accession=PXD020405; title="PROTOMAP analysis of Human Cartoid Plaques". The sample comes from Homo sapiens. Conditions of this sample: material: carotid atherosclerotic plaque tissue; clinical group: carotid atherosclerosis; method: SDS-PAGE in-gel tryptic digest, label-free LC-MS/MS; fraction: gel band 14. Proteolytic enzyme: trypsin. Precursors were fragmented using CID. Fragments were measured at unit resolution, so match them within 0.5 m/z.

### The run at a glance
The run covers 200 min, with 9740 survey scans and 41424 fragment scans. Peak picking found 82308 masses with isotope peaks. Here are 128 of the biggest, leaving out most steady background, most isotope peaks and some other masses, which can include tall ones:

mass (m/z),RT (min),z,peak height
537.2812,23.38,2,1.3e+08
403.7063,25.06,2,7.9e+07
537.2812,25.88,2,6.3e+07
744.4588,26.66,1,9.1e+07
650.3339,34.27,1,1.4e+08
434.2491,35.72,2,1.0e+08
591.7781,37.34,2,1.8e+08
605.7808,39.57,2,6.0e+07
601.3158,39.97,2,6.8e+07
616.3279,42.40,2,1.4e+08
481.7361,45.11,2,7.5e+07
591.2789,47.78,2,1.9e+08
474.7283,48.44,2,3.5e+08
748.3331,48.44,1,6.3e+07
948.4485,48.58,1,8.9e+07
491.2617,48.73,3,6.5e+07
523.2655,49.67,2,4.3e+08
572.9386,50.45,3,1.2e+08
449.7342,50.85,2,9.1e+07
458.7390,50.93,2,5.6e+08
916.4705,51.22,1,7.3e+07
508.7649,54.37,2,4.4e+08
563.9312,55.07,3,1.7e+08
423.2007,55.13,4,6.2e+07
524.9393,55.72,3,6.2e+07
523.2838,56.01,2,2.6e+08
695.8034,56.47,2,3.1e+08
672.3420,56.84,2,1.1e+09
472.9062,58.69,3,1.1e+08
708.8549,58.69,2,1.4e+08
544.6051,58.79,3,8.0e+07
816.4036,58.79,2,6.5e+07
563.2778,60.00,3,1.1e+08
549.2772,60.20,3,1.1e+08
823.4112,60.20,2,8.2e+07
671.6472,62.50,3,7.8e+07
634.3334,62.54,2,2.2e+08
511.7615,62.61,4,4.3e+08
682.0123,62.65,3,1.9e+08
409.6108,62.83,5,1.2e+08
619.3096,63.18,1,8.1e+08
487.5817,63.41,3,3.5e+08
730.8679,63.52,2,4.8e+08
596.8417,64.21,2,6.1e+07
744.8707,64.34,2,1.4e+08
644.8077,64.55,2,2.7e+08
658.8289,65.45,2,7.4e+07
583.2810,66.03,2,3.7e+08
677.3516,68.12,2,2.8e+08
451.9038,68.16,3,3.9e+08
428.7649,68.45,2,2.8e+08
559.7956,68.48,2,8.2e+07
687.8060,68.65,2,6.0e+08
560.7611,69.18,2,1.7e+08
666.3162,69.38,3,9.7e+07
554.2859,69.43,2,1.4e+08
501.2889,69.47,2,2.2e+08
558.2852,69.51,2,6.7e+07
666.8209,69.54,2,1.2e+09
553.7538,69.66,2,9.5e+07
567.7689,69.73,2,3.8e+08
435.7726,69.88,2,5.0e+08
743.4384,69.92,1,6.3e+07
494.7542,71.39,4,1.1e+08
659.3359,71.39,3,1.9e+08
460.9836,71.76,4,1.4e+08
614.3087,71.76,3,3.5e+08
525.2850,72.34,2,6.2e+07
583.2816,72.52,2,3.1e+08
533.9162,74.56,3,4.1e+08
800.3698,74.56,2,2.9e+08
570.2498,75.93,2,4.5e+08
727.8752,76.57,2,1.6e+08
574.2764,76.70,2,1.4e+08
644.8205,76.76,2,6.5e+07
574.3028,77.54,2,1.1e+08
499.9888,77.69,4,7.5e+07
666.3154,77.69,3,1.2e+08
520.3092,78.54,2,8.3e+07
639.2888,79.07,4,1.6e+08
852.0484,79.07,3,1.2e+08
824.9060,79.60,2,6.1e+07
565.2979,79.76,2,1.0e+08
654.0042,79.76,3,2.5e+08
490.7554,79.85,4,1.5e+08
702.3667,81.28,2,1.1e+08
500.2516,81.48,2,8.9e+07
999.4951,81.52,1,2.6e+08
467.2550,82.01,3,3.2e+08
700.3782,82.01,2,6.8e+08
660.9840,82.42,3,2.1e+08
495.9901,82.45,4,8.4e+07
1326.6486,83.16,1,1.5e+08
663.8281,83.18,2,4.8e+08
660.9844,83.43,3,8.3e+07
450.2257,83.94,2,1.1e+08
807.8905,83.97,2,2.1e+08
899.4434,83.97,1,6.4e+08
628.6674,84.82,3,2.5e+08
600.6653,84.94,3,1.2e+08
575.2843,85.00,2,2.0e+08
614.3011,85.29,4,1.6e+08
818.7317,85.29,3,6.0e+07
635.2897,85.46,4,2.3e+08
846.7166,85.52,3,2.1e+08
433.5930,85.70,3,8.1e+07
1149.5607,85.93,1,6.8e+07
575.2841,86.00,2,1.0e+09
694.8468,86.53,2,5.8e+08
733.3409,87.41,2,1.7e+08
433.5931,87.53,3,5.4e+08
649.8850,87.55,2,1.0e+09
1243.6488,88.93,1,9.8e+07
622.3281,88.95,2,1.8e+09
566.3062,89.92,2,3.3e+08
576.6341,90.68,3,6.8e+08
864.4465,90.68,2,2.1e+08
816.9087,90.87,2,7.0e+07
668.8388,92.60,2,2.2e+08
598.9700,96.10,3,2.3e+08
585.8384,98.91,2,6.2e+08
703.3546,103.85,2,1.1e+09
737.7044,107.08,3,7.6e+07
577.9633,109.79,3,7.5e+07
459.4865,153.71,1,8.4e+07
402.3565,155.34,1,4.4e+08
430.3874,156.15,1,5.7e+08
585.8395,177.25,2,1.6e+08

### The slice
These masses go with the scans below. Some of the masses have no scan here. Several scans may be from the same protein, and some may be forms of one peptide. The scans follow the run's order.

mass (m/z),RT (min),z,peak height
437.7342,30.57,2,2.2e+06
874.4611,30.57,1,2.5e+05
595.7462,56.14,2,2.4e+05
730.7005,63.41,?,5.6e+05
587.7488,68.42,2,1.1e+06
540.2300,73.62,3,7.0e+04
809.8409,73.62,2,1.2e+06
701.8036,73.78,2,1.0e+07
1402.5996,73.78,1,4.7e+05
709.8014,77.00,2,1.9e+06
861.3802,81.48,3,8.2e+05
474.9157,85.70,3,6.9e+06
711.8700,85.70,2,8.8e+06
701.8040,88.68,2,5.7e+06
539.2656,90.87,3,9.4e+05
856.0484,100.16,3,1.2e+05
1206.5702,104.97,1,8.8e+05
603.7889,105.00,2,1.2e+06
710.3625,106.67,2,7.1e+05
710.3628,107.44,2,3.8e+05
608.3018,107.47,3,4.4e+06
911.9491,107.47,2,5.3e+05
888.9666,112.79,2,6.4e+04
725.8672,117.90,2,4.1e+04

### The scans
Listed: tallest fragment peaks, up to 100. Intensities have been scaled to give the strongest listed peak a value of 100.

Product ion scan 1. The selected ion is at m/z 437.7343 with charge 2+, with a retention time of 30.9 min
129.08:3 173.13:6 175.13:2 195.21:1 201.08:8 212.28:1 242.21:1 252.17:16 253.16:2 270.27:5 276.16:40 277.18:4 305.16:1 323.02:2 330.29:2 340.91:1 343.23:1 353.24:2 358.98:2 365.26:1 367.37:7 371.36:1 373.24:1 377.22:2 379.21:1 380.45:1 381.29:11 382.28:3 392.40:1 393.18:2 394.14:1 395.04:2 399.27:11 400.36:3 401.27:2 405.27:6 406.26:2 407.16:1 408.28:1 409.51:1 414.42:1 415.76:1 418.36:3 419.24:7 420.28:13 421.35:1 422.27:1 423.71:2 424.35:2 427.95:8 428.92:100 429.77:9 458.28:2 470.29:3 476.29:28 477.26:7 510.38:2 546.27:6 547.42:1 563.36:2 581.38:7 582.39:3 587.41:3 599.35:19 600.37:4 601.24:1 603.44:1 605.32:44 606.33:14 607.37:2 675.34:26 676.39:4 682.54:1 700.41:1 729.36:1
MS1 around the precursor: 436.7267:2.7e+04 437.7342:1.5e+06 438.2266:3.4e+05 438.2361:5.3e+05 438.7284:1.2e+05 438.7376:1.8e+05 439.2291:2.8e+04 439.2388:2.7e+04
Fragment ions:
252.17	b2-18
270.27	b2
276.16	y2
367.37	y6^2+
381.29	b3-18
399.27	b3
400.36	b3 isotope
405.27	y3
406.26	y3 isotope
428.92	prec-18^2+
470.29	b4
476.29	y4
477.26	y4 isotope
581.38	b5-18
587.41	y5-18
599.35	b5
600.37	b5 isotope
605.32	y5
606.33	y5 isotope
Best candidate: (fo)-LKEAETR
Confidence in the match: 85%
Runners-up: none of these, probability 15%

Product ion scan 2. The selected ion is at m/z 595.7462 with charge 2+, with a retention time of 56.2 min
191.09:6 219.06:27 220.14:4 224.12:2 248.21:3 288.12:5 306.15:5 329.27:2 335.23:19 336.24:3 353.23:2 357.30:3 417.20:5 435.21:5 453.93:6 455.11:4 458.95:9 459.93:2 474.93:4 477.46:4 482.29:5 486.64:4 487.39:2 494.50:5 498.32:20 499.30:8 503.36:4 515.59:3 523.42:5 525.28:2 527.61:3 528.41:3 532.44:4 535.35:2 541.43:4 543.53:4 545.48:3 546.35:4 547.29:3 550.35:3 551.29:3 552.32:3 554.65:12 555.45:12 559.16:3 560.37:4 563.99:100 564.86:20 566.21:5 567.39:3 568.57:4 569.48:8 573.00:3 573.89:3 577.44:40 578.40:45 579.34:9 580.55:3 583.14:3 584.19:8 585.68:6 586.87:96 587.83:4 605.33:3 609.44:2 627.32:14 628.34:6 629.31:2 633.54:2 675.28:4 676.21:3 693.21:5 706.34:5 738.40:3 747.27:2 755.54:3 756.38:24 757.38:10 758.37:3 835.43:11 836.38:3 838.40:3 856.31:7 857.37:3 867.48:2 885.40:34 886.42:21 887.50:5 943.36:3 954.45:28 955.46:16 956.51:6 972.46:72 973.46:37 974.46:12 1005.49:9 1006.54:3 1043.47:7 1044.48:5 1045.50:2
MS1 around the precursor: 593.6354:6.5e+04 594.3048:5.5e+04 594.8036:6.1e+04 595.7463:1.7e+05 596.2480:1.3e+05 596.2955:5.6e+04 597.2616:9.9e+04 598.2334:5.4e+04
Fragment ions:
191.09	a2
219.06	b2
248.21	y2
288.12	b3-18
306.15	b3
335.23	y3
417.20	b4-18
435.21	b4
498.32	y4
499.30	y4 isotope
586.87	prec-18^2+
627.32	y5
628.34	y5 isotope
675.28	b6-18
693.21	b6
738.40	y6-18
756.38	y6
757.38	y6 isotope
838.40	b7-18
856.31	b7
857.37	b7 isotope
867.48	y7-18
885.40	y7
886.42	y7 isotope
943.36	b8
954.45	y8-18
972.46	y8
973.46	y8 isotope
1043.47	y9
Best candidate: M(ox)ASEEEYSTK
Confidence in the match: 99%
Runners-up: none in contention

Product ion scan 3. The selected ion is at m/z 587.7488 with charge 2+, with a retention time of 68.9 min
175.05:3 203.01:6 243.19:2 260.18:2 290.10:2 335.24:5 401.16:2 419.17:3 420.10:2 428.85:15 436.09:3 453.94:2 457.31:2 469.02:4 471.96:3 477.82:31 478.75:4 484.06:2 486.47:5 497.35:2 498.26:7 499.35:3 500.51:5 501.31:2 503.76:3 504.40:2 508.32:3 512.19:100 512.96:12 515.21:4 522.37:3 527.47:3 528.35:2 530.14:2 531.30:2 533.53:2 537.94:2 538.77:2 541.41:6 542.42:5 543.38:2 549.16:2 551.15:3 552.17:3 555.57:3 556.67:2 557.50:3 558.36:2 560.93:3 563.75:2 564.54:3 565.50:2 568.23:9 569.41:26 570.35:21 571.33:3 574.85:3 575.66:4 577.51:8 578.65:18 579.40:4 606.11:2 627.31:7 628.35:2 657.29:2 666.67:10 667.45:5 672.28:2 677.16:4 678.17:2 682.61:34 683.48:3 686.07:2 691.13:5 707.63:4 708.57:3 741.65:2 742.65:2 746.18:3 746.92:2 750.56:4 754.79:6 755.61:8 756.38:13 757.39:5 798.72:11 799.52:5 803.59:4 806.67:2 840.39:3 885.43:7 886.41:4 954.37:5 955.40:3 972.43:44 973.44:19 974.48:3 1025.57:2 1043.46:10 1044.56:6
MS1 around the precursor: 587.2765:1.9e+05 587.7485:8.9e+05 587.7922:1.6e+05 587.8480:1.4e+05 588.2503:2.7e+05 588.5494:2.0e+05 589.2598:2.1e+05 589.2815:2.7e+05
Against scan 2, this peptide measures about 15.99 Da lighter. Recurring here: that scan's y3, y4, y5, y6, y7, y8 and y9. Shifted by that mass: that scan's b2 to 203.01, b3 to 290.10, b4 to 419.17, b6 to 677.16, b7 to 840.39.
Fragment ions:
175.05	a2
203.01	b2
290.10	b3
335.24	y3
401.16	b4-18
419.17	b4
477.82	y8-18^2+
498.26	y4
499.35	y4 isotope
530.14	b5-18
578.65	prec-18^2+
627.31	y5
628.35	y5 isotope
677.16	b6
678.17	b6 isotope
756.38	y6
757.39	y6 isotope
840.39	b7
885.43	y7
886.41	y7 isotope
954.37	y8-18
972.43	y8
973.44	y8 isotope
1043.46	y9
1044.56	y9 isotope
Best candidate: MASEEEYSTK
Confidence in the match: 99%
Runners-up: none in contention

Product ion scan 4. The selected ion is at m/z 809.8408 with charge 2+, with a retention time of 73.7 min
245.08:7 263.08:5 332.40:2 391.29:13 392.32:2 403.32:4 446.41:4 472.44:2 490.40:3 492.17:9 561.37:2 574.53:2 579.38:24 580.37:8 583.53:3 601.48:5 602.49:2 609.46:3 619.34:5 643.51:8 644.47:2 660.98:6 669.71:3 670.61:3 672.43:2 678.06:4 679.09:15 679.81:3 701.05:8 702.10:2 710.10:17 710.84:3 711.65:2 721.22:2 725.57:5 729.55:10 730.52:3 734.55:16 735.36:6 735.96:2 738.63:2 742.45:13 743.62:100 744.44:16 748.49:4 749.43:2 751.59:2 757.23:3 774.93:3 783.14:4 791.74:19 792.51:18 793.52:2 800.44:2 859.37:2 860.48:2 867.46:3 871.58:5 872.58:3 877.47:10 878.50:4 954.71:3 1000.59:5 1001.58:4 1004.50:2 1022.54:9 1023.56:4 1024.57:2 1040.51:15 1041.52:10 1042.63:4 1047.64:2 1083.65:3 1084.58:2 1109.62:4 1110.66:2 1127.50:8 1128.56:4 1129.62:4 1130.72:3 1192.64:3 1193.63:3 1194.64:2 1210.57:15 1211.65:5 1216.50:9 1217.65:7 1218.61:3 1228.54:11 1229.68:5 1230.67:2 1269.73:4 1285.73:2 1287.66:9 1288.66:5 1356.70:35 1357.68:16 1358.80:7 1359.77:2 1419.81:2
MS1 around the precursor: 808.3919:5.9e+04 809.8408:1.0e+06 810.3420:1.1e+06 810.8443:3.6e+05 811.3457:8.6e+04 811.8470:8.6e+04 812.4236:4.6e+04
Fragment ions:
245.08	y2-18
263.08	y2
332.40	b3
391.29	y3
392.32	y3 isotope
403.32	b4
490.40	b5
561.37	y5-18
579.38	y5
580.37	y5 isotope
601.48	b6-18
602.49	b6-18 isotope
619.34	b6
679.09	b12^2+
710.10	y12^2+
734.55	b13-18^2+
742.45	y6
743.62	b13^2+
748.49	b7
749.43	b7 isotope
859.37	b8-18
871.58	y7
872.58	y7 isotope
877.47	b8
878.50	b8 isotope
1000.59	y8
1001.58	y8 isotope
1022.54	b9-18
1023.56	b9-18 isotope
1040.51	b9
1041.52	b9 isotope
1109.62	b10-18
1110.66	b10-18 isotope
1127.50	b10
1128.56	b10 isotope
1129.62	y9
1130.72	y9 isotope
1210.57	b11-18
1211.65	b11-18 isotope
1216.50	y10
1217.65	y10 isotope
1228.54	b11
1229.68	b11 isotope
1287.66	y11
1288.66	y11 isotope
1356.70	b12
1357.68	b12 isotope
Best candidate: SLMASEEEYSTKED
Confidence in the match: 99%
Runners-up: none in contention

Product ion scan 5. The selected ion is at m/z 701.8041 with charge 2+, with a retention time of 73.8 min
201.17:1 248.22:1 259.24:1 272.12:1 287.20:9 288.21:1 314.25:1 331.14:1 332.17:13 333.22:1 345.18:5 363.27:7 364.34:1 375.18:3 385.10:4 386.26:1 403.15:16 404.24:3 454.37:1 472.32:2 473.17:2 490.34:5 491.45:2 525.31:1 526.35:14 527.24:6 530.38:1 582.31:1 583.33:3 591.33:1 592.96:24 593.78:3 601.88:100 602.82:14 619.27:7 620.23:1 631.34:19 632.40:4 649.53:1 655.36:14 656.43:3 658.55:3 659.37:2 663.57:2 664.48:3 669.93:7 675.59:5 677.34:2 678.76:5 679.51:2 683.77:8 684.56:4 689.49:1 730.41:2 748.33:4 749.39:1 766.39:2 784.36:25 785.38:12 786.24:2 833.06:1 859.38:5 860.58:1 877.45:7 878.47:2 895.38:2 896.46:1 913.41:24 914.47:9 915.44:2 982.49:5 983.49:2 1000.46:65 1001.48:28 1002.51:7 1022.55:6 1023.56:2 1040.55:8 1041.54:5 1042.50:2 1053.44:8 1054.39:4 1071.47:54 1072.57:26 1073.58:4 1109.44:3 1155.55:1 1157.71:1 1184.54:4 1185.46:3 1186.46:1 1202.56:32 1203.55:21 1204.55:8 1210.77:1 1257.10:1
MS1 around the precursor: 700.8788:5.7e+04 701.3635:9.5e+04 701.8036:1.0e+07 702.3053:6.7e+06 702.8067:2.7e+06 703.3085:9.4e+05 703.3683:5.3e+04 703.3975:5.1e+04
Relative to scan 4, this peptide measures about 216.07 Da lighter. Recurring here: scan 4's b3, b4, b5, b6, b7, b8 and b9. Shifted by that mass: that scan's y5 to 363.27 (y3 here), y6 to 526.35 (y4 here), y7 to 655.36 (y5 here), y8 to 784.36 (y6 here), y9 to 913.41 (y7 here).
Fragment ions:
332.17	b3
345.18	y3-18
363.27	y3
364.34	y3 isotope
375.18	a4
403.15	b4
404.24	b4 isotope
472.32	b5-18
490.34	b5
491.45	b5 isotope
526.35	y4
527.24	y4 isotope
592.96	y10-18^2+
601.88	y10^2+
619.27	b6
620.23	b6 isotope
655.36	y5
656.43	y5 isotope
730.41	b7-18
748.33	b7
749.39	b7 isotope
784.36	y6
785.38	y6 isotope
859.38	b8-18
860.58	b8-18 isotope
877.45	b8
878.47	b8 isotope
895.38	y7-18
913.41	y7
914.47	y7 isotope
982.49	y8-18
1000.46	y8
1001.48	y8 isotope
1022.55	b9-18
1023.56	b9-18 isotope
1040.55	b9
1041.54	b9 isotope
1053.44	y9-18
1071.47	y9
1072.57	y9 isotope
1184.54	y10-18
1202.56	y10
1203.55	y10 isotope
Best candidate: SLMASEEEYS(fo)TK
Confidence in the match: 85%
Runners-up: SLMASEEEYST(fo)K, probability 5%

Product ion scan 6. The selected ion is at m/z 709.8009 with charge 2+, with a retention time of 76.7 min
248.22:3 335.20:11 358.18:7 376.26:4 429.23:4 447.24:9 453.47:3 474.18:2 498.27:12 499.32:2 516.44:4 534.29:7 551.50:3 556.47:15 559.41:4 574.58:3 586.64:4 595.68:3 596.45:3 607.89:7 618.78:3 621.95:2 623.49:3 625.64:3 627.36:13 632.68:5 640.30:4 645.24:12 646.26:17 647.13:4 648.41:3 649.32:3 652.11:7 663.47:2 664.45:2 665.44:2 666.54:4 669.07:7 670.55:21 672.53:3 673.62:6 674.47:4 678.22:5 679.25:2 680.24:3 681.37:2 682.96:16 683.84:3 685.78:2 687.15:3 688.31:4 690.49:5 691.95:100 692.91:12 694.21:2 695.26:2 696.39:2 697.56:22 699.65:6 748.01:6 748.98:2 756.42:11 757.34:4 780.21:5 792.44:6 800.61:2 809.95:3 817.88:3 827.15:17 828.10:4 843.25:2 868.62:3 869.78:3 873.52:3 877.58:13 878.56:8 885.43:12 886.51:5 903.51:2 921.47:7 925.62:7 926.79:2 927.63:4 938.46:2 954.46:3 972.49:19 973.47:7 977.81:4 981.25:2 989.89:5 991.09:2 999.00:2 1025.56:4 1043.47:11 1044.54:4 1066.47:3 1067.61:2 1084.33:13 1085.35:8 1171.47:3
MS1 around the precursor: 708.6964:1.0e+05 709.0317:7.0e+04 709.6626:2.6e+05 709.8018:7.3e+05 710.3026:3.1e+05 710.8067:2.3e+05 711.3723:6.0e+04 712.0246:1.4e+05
Against scan 2, this peptide measures about 228.11 Da heavier. Recurring here: scan 2's y2, y3, y4, y5, y6, y7, y8 and y9. Moved by the same mass: that scan's b2 to 447.24 (b4 here), b3 to 534.29 (b5 here), b6 to 921.47 (b8 here), b7 to 1084.33 (b9 here), b8 to 1171.47 (b10 here).
Fragment ions:
248.22	y2
335.20	y3
358.18	b3-18
376.26	b3
429.23	b4-18
447.24	b4
498.27	y4
499.32	y4 isotope
534.29	b5
627.36	y5
645.24	b6-18
756.42	y6
757.34	y6 isotope
792.44	b7
885.43	y7
886.51	y7 isotope
921.47	b8
954.46	y8-18
972.49	y8
973.47	y8 isotope
1025.56	y9-18
1043.47	y9
1044.54	y9 isotope
1066.47	b9-18
1067.61	b9-18 isotope
1084.33	b9
1085.35	b9 isotope
1171.47	b10
Best candidate: (fo)-SLM(ox)ASEEEYSTK
Confidence in the match: 75%
Runners-up: S(fo)LM(ox)ASEEEYSTK, probability 15%

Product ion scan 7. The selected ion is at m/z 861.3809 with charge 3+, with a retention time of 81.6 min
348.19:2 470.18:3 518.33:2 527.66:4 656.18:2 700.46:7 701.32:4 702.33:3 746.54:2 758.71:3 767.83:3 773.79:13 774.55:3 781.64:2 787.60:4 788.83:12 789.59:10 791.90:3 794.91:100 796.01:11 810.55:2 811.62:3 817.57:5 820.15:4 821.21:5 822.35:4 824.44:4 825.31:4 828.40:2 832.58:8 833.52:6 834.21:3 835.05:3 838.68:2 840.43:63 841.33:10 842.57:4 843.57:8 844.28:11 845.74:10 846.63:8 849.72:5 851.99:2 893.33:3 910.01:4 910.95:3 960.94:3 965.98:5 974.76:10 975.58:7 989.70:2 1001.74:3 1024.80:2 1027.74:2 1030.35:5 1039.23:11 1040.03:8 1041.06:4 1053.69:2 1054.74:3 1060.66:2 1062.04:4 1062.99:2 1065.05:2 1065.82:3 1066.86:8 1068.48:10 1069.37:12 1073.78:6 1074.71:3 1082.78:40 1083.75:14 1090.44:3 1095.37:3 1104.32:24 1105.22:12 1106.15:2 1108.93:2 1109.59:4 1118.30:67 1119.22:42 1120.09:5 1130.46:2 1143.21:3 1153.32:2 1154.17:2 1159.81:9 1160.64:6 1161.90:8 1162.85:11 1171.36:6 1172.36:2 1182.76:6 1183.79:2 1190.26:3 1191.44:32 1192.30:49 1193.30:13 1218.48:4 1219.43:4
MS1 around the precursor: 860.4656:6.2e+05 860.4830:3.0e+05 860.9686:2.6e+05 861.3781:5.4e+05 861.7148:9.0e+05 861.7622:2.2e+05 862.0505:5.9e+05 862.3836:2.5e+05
Fragment ions:
348.19	b3
518.33	y4
794.91	y19^3+
832.58	y20^3+
845.74	y13^2+
893.33	b8
974.76	y15^2+
1039.23	y16^2+
1082.78	y17^2+
1118.30	y18^2+
1161.90	b19^2+
1171.36	b10
1172.36	b10 isotope
1191.44	y19^2+
Best candidate: SLM(ox)ASEEEYS(fo)TKEDKYEEEIK
Confidence in the match: 80%
Runners-up: SLM(ox)ASEEEYST(fo)KEDKYEEEIK, probability 5%; none of these, probability 15%

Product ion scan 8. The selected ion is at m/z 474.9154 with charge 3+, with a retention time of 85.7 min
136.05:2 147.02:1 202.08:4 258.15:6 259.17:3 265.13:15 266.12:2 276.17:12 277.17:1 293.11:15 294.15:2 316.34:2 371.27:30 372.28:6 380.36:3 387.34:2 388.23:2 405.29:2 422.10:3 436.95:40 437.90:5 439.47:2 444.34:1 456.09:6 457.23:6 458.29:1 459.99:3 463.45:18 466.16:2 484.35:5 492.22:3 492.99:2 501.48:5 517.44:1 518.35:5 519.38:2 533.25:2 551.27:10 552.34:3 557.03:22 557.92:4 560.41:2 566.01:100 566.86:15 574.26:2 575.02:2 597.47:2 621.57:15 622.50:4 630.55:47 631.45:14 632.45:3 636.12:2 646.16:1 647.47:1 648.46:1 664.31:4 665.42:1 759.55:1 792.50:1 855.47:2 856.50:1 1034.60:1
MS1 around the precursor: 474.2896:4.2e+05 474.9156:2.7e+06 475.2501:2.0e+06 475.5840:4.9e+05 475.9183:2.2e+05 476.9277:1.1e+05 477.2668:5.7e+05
Fragment ions:
258.15	y2-18
265.13	a2
276.17	y2
293.11	b2
316.34	y5^2+
371.27	y6-18^2+
380.36	y6^2+
405.29	y3
422.10	b3
436.95	y7^2+
518.35	y4
519.38	y4 isotope
551.27	b4
552.34	b4 isotope
557.03	y9-18^2+
566.01	y9^2+
574.26	b9^2+
621.57	y10-18^2+
630.55	y10^2+
664.31	b5
665.42	b5 isotope
Best candidate: YEEEIKLLEEK
Confidence in the match: 99%
Runners-up: none in contention

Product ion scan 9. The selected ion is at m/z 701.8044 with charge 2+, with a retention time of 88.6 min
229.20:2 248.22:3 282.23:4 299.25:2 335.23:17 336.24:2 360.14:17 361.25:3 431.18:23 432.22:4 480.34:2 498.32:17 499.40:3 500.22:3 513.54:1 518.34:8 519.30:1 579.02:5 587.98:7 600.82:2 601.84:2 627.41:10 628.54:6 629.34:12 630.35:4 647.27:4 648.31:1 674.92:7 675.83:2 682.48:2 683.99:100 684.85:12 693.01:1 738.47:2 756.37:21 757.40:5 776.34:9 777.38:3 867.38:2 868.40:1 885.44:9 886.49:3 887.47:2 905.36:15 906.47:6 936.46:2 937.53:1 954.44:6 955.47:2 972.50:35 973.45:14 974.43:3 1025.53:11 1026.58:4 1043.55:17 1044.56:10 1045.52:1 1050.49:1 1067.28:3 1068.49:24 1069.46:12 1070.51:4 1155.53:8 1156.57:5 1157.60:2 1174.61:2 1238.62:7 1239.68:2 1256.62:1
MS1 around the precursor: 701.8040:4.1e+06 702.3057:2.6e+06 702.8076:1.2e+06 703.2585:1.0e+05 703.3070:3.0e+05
Compared with scan 3, the neutral mass is about 228.11 Da heavier. Shared peaks include scan 3's y3, y4, y5, y6, y7, y8 and y9. Shifted by that mass: scan 3's b2 to 431.18 (b4 here), b3 to 518.34 (b5 here), b4 to 647.27 (b6 here), b6 to 905.36 (b8 here), b7 to 1068.49 (b9 here).
Fragment ions:
229.20	b2
248.22	y2
335.23	y3
360.14	b3
361.25	b3 isotope
431.18	b4
432.22	b4 isotope
498.32	y4
499.40	y4 isotope
518.34	b5
519.30	b5 isotope
587.98	y10^2+
627.41	y5
628.54	y5 isotope
629.34	b6-18
630.35	b6-18 isotope
647.27	b6
648.31	b6 isotope
756.37	y6
757.40	y6 isotope
776.34	b7
777.38	b7 isotope
885.44	y7
886.49	y7 isotope
905.36	b8
906.47	b8 isotope
954.44	y8-18
972.50	y8
973.45	y8 isotope
1025.53	y9-18
1043.55	y9
1044.56	y9 isotope
1050.49	b9-18
1068.49	b9
1069.46	b9 isotope
1155.53	b10
1238.62	b11-18
1239.68	b11-18 isotope
Best candidate: (fo)-SLMASEEEYSTK
Confidence in the match: 85%
Runners-up: none of these, probability 15%

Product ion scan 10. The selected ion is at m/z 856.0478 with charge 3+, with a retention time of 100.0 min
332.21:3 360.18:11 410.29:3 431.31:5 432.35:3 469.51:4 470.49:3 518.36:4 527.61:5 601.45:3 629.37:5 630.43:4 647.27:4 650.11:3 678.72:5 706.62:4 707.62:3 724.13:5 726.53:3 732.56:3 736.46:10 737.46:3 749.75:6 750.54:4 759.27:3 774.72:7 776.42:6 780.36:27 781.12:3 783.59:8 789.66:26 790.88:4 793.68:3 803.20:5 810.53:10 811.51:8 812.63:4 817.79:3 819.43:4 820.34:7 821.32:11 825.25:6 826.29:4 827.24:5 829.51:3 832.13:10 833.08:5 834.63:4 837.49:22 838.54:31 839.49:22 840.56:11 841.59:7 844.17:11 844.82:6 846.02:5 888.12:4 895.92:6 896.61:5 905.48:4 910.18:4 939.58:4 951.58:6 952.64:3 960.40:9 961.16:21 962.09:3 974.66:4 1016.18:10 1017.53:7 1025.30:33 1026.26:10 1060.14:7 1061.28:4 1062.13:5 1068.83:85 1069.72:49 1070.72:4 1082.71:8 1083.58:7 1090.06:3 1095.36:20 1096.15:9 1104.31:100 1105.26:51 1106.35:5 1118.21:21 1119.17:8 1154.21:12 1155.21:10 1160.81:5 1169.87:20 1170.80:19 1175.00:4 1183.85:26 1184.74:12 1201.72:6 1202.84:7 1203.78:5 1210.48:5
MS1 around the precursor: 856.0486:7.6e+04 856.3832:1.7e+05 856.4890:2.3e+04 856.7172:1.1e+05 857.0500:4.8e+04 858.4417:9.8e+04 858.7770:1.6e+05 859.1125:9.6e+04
Relative to scan 9, the neutral mass is about 1163.53 Da heavier. Shared peaks include that scan's b3, b4, b7 and b8. Shifted by that mass, divided by the ion's charge: that scan's y10^2+ to 1169.87 (y19^2+ here).
Fragment ions:
332.21	a3
360.18	b3
431.31	b4
736.46	y18^3+
776.42	b7
780.36	y19^3+
810.53	y6
905.48	b8
960.40	b16^2+ or y15^2+
1016.18	b17-18^2+ or y16-18^2+
1025.30	y16^2+ or b17^2+
1068.83	y17^2+
1104.31	y18^2+
1154.21	b19^2+
1169.87	y19^2+
Best candidate: (fo)-SLMASEEEYSTKEDKYEEEIK
Confidence in the match: 65%
Runners-up: S(fo)LMASEEEYSTKEDKYEEEIK, probability 10%; SLMAS(fo)EEEYSTKEDKYEEEIK, probability 10%; none of these, probability 15%

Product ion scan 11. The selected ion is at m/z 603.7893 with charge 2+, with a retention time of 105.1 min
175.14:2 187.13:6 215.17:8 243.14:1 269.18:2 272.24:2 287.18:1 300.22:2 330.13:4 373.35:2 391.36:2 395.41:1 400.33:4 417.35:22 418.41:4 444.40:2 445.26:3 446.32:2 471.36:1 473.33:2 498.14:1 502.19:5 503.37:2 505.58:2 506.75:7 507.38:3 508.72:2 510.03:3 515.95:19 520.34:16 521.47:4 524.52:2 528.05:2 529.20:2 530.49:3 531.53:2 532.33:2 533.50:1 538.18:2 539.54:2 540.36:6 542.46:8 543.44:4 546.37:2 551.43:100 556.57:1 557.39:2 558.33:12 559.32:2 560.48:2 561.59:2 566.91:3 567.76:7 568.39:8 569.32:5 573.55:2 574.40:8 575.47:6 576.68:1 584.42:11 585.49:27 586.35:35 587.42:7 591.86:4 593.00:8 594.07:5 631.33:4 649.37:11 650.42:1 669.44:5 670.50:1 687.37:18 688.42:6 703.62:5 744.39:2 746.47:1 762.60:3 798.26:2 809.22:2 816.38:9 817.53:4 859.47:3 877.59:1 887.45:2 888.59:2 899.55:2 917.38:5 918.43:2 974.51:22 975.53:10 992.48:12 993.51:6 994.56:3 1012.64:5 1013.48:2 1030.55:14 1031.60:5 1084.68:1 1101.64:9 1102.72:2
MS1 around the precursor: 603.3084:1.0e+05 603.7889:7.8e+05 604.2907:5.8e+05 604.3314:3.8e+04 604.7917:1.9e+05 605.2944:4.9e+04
Fragment ions:
187.13	a2
215.17	b2
330.13	b3
391.36	y4
417.35	a4
445.26	b4
520.34	y5
521.47	y5 isotope
540.36	b5-18
558.33	b5
559.32	b5 isotope
631.33	y6-18
649.37	y6
650.42	y6 isotope
669.44	b6-18
670.50	b6-18 isotope
687.37	b6
688.42	b6 isotope
744.39	y7-18
816.38	b7
817.53	b7 isotope
859.47	y8-18
917.38	b8
918.43	b8 isotope
974.51	y9-18
975.53	y9-18 isotope
992.48	y9
993.51	y9 isotope
1030.55	b9
1031.60	b9 isotope
1101.64	b10
1102.72	b10 isotope
Best candidate: TIDDLEETLAS
Confidence in the match: 99%
Runners-up: none in contention

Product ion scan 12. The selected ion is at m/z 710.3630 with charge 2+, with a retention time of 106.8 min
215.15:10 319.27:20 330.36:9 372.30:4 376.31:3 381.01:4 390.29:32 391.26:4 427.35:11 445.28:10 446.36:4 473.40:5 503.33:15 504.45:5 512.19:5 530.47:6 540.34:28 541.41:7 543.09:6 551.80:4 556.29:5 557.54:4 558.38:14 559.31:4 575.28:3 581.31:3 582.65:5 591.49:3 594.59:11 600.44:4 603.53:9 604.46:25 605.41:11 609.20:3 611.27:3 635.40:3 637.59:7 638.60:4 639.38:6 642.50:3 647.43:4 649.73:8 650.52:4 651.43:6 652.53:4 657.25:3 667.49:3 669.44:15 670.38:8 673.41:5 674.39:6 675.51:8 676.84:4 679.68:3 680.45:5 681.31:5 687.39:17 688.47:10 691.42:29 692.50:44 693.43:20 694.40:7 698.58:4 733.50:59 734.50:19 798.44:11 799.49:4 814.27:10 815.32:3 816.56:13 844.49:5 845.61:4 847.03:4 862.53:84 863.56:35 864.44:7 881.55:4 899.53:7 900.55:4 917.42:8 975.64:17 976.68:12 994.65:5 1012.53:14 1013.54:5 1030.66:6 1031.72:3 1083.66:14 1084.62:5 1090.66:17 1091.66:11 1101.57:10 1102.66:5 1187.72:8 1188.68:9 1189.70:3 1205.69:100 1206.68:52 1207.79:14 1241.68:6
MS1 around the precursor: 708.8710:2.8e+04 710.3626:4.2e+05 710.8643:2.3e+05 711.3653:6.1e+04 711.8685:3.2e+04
Fragment ions: -
Best candidate: unidentified

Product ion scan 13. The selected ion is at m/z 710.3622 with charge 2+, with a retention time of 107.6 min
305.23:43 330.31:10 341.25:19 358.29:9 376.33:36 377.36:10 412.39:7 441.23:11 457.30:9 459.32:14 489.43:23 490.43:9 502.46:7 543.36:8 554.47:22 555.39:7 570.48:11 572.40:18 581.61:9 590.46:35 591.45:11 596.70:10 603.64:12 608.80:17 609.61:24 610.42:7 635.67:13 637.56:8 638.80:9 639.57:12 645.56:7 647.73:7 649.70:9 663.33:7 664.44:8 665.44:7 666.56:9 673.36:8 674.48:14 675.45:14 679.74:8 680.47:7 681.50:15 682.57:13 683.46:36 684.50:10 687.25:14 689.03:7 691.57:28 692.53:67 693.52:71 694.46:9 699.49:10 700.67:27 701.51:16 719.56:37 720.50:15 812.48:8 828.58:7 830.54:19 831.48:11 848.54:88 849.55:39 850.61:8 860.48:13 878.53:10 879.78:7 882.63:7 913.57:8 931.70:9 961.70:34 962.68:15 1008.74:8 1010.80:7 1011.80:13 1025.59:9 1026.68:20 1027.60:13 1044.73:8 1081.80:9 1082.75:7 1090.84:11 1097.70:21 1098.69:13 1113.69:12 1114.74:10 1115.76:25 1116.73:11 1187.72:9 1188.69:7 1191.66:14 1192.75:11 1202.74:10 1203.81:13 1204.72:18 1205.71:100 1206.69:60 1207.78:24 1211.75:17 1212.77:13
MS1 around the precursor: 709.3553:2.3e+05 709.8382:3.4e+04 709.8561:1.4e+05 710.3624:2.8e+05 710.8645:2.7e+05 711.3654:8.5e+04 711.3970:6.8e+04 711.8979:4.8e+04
Fragment ions: -
Best candidate: none found

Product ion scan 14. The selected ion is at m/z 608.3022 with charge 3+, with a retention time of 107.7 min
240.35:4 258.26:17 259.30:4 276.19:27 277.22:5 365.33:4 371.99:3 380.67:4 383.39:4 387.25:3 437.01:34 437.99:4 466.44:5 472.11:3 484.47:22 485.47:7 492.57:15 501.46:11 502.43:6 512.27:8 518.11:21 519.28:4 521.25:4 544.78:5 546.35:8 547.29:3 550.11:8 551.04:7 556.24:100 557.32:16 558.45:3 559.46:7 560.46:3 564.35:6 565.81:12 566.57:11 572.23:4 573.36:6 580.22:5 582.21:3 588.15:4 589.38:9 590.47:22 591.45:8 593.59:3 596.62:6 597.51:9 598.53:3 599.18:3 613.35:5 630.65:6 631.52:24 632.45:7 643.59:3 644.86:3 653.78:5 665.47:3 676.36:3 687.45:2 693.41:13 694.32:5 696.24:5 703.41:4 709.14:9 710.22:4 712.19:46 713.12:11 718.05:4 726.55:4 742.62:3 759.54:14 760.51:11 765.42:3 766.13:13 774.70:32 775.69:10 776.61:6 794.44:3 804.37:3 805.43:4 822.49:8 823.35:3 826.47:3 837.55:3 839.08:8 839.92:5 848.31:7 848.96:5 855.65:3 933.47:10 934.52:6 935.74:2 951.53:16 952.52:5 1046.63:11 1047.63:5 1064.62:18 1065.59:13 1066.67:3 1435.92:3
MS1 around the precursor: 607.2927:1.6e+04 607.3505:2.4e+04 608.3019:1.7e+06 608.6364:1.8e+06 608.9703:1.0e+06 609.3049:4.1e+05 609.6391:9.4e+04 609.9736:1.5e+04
Compared with scan 8, this peptide measures about 400.16 Da heavier. Shared peaks include that scan's y2, y7^2+, y9^2+ and y10^2+. Shifted by that mass, divided by the ion's charge: scan 8's b2 to 693.41 (b5 here), b3 to 822.49 (b6 here), b4 to 951.53 (b7 here), b5 to 1064.62 (b8 here), b9^2+ to 774.70 (b12^2+ here).
Fragment ions:
258.26	y2-18
276.19	y2
437.01	y7^2+
492.57	y8-18^2+
501.46	y8^2+ or y4-17
518.11	y12^3+ or y4
546.35	b4-18
556.24	y13^3+
564.35	b4
565.81	y9^2+
630.65	y10^2+
631.52	y5
632.45	y5 isotope
676.36	b5-17
693.41	b5
694.32	b5 isotope
712.19	y11^2+
759.54	y6
774.70	b12^2+
805.43	b6-17
822.49	b6
823.35	b6 isotope
839.08	b13^2+
933.47	b7-18
934.52	b7-18 isotope
951.53	b7
952.52	b7 isotope
1046.63	b8-18
1047.63	b8-18 isotope
1064.62	b8
1065.59	b8 isotope
Best candidate: (fo)-EDKYEEEIKLLEEK
Confidence in the match: 90%
Runners-up: none in contention

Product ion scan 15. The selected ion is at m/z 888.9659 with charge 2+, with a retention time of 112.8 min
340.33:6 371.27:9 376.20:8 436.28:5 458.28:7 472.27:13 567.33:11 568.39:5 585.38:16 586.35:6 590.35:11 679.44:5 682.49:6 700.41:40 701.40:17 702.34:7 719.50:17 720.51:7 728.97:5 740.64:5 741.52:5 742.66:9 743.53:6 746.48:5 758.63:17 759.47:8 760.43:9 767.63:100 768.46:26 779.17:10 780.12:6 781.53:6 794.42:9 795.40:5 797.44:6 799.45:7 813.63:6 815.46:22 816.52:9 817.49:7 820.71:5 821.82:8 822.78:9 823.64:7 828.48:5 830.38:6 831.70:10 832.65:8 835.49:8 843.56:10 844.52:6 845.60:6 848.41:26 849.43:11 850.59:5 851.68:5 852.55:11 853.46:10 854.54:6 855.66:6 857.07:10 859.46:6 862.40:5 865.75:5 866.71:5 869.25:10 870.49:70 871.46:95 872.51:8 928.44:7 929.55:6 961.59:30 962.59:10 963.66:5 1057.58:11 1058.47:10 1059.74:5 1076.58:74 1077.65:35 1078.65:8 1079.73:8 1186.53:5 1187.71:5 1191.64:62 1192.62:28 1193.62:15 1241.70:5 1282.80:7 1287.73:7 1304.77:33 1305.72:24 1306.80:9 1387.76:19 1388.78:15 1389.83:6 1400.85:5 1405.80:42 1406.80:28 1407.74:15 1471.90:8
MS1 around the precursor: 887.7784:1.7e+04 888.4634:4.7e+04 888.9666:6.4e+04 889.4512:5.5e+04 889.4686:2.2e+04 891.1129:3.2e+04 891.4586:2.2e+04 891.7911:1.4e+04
Fragment ions:
371.27	b3
376.20	y4
472.27	b4
567.33	b5-18
585.38	b5
586.35	b5 isotope
590.35	y6
682.49	b6-18
700.41	b6
719.50	y7
720.51	y7 isotope
758.63	y14-18^2+
767.63	y14^2+
797.44	b7-18
815.46	b7
816.52	b7 isotope
830.38	y8-18
848.41	y8
849.43	y8 isotope
928.44	b8
961.59	y9
962.59	y9 isotope
1057.58	b9
1076.58	y10
1077.65	y10 isotope
1186.53	b10
1191.64	y11
1192.62	y11 isotope
1304.77	y12
1305.72	y12 isotope
1387.76	y13-18
1388.78	y13-18 isotope
1400.85	b12
1405.80	y13
1406.80	y13 isotope
1471.90	b13
Best candidate: LEKTIDDLEETLASAK selected as M+1
Confidence in the match: 99%
Runners-up: none in contention

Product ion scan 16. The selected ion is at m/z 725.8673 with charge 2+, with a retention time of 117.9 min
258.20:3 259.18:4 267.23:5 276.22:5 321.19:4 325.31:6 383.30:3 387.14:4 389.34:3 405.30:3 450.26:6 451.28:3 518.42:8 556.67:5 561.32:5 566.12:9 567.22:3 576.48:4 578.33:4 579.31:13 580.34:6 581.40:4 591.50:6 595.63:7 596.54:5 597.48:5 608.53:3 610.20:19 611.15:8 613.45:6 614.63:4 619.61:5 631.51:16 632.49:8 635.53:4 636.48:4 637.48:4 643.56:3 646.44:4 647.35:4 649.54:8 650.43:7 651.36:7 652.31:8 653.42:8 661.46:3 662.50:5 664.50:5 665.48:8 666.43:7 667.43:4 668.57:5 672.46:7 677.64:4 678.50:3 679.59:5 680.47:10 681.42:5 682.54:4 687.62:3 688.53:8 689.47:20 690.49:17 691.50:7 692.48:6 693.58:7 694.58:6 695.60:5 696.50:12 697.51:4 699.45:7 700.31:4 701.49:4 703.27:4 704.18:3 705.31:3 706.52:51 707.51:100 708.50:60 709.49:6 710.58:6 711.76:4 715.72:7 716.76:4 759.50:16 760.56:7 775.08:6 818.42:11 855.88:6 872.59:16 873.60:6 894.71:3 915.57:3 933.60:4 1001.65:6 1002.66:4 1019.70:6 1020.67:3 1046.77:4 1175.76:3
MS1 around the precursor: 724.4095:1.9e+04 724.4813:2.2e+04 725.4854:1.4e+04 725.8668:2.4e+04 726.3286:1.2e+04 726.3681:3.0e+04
Compared with scan 8, the neutral mass is about 28.00 Da heavier. Recurring here: that scan's y2, y3, y4 and y9^2+. Moved by the same mass: scan 8's b2 to 321.19, b3 to 450.26, b4 to 579.31.
Fragment ions:
258.20	y2-18
259.18	y2-17
276.22	y2
321.19	b2
405.30	y3
450.26	b3
518.42	y4
561.32	b4-18
566.12	y9^2+
579.31	b4
580.34	b4 isotope
613.45	y5-18
631.51	y5
632.49	y5 isotope
759.50	y6
760.56	y6 isotope
872.59	y7
873.60	y7 isotope
915.57	b7-18
933.60	b7
1001.65	y8
1002.66	y8 isotope
1175.76	b9
Best candidate: (fo)-YEEEIKLLEEK
Confidence in the match: 85%
Runners-up: none of these, probability 15%

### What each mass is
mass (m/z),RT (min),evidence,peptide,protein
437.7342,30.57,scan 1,(fo)-LKEAETR,TPM2 (or a close relative)
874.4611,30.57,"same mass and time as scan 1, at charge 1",(fo)-LKEAETR,TPM2 (or a close relative)
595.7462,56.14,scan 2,M(ox)ASEEEYSTK,TPM2 (or a close relative)
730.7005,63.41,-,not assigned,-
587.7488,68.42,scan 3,MASEEEYSTK,TPM2 (or a close relative)
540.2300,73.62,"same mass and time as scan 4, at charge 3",SLMASEEEYSTKED,TPM2 (or a close relative)
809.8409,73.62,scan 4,SLMASEEEYSTKED,TPM2 (or a close relative)
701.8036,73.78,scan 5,SLMASEEEYS(fo)TK (site uncertain),TPM2 (or a close relative)
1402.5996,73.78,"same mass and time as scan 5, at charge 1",SLMASEEEYS(fo)TK (site uncertain),TPM2 (or a close relative)
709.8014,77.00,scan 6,(fo)-SLM(ox)ASEEEYSTK (site uncertain),TPM2 (or a close relative)
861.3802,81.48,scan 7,SLM(ox)ASEEEYS(fo)TKEDKYEEEIK (site uncertain),TPM2 (or a close relative)
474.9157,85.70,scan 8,YEEEIKLLEEK,TPM2 (or a close relative)
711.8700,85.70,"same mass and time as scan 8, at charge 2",YEEEIKLLEEK,TPM2 (or a close relative)
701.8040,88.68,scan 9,(fo)-SLMASEEEYSTK,TPM2 (or a close relative)
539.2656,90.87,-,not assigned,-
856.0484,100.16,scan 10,(fo)-SLMASEEEYSTKEDKYEEEIK (site uncertain),TPM2 (or a close relative)
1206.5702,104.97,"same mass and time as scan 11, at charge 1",TIDDLEETLAS,TPM2 (or a close relative)
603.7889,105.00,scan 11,TIDDLEETLAS,TPM2 (or a close relative)
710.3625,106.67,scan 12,not assigned,-
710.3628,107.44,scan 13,not assigned,-
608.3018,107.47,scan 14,(fo)-EDKYEEEIKLLEEK,TPM2 (or a close relative)
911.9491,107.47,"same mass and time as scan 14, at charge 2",(fo)-EDKYEEEIKLLEEK,TPM2 (or a close relative)
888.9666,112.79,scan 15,LEKTIDDLEETLASAK selected as M+1,TPM2 (or a close relative)
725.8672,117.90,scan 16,(fo)-YEEEIKLLEEK,TPM2 (or a close relative)

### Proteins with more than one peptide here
- Scans 1, 2, 3, 4, 5, 6, 7, 8, 9, 10, 11, 14, 15 and 16: 9 peptides of Isoform 2 of Tropomyosin beta chain (TPM2, P07951-2). These scans cover residues 206-238 and 249-264 of its 284 residues. Each could also come from a close relative.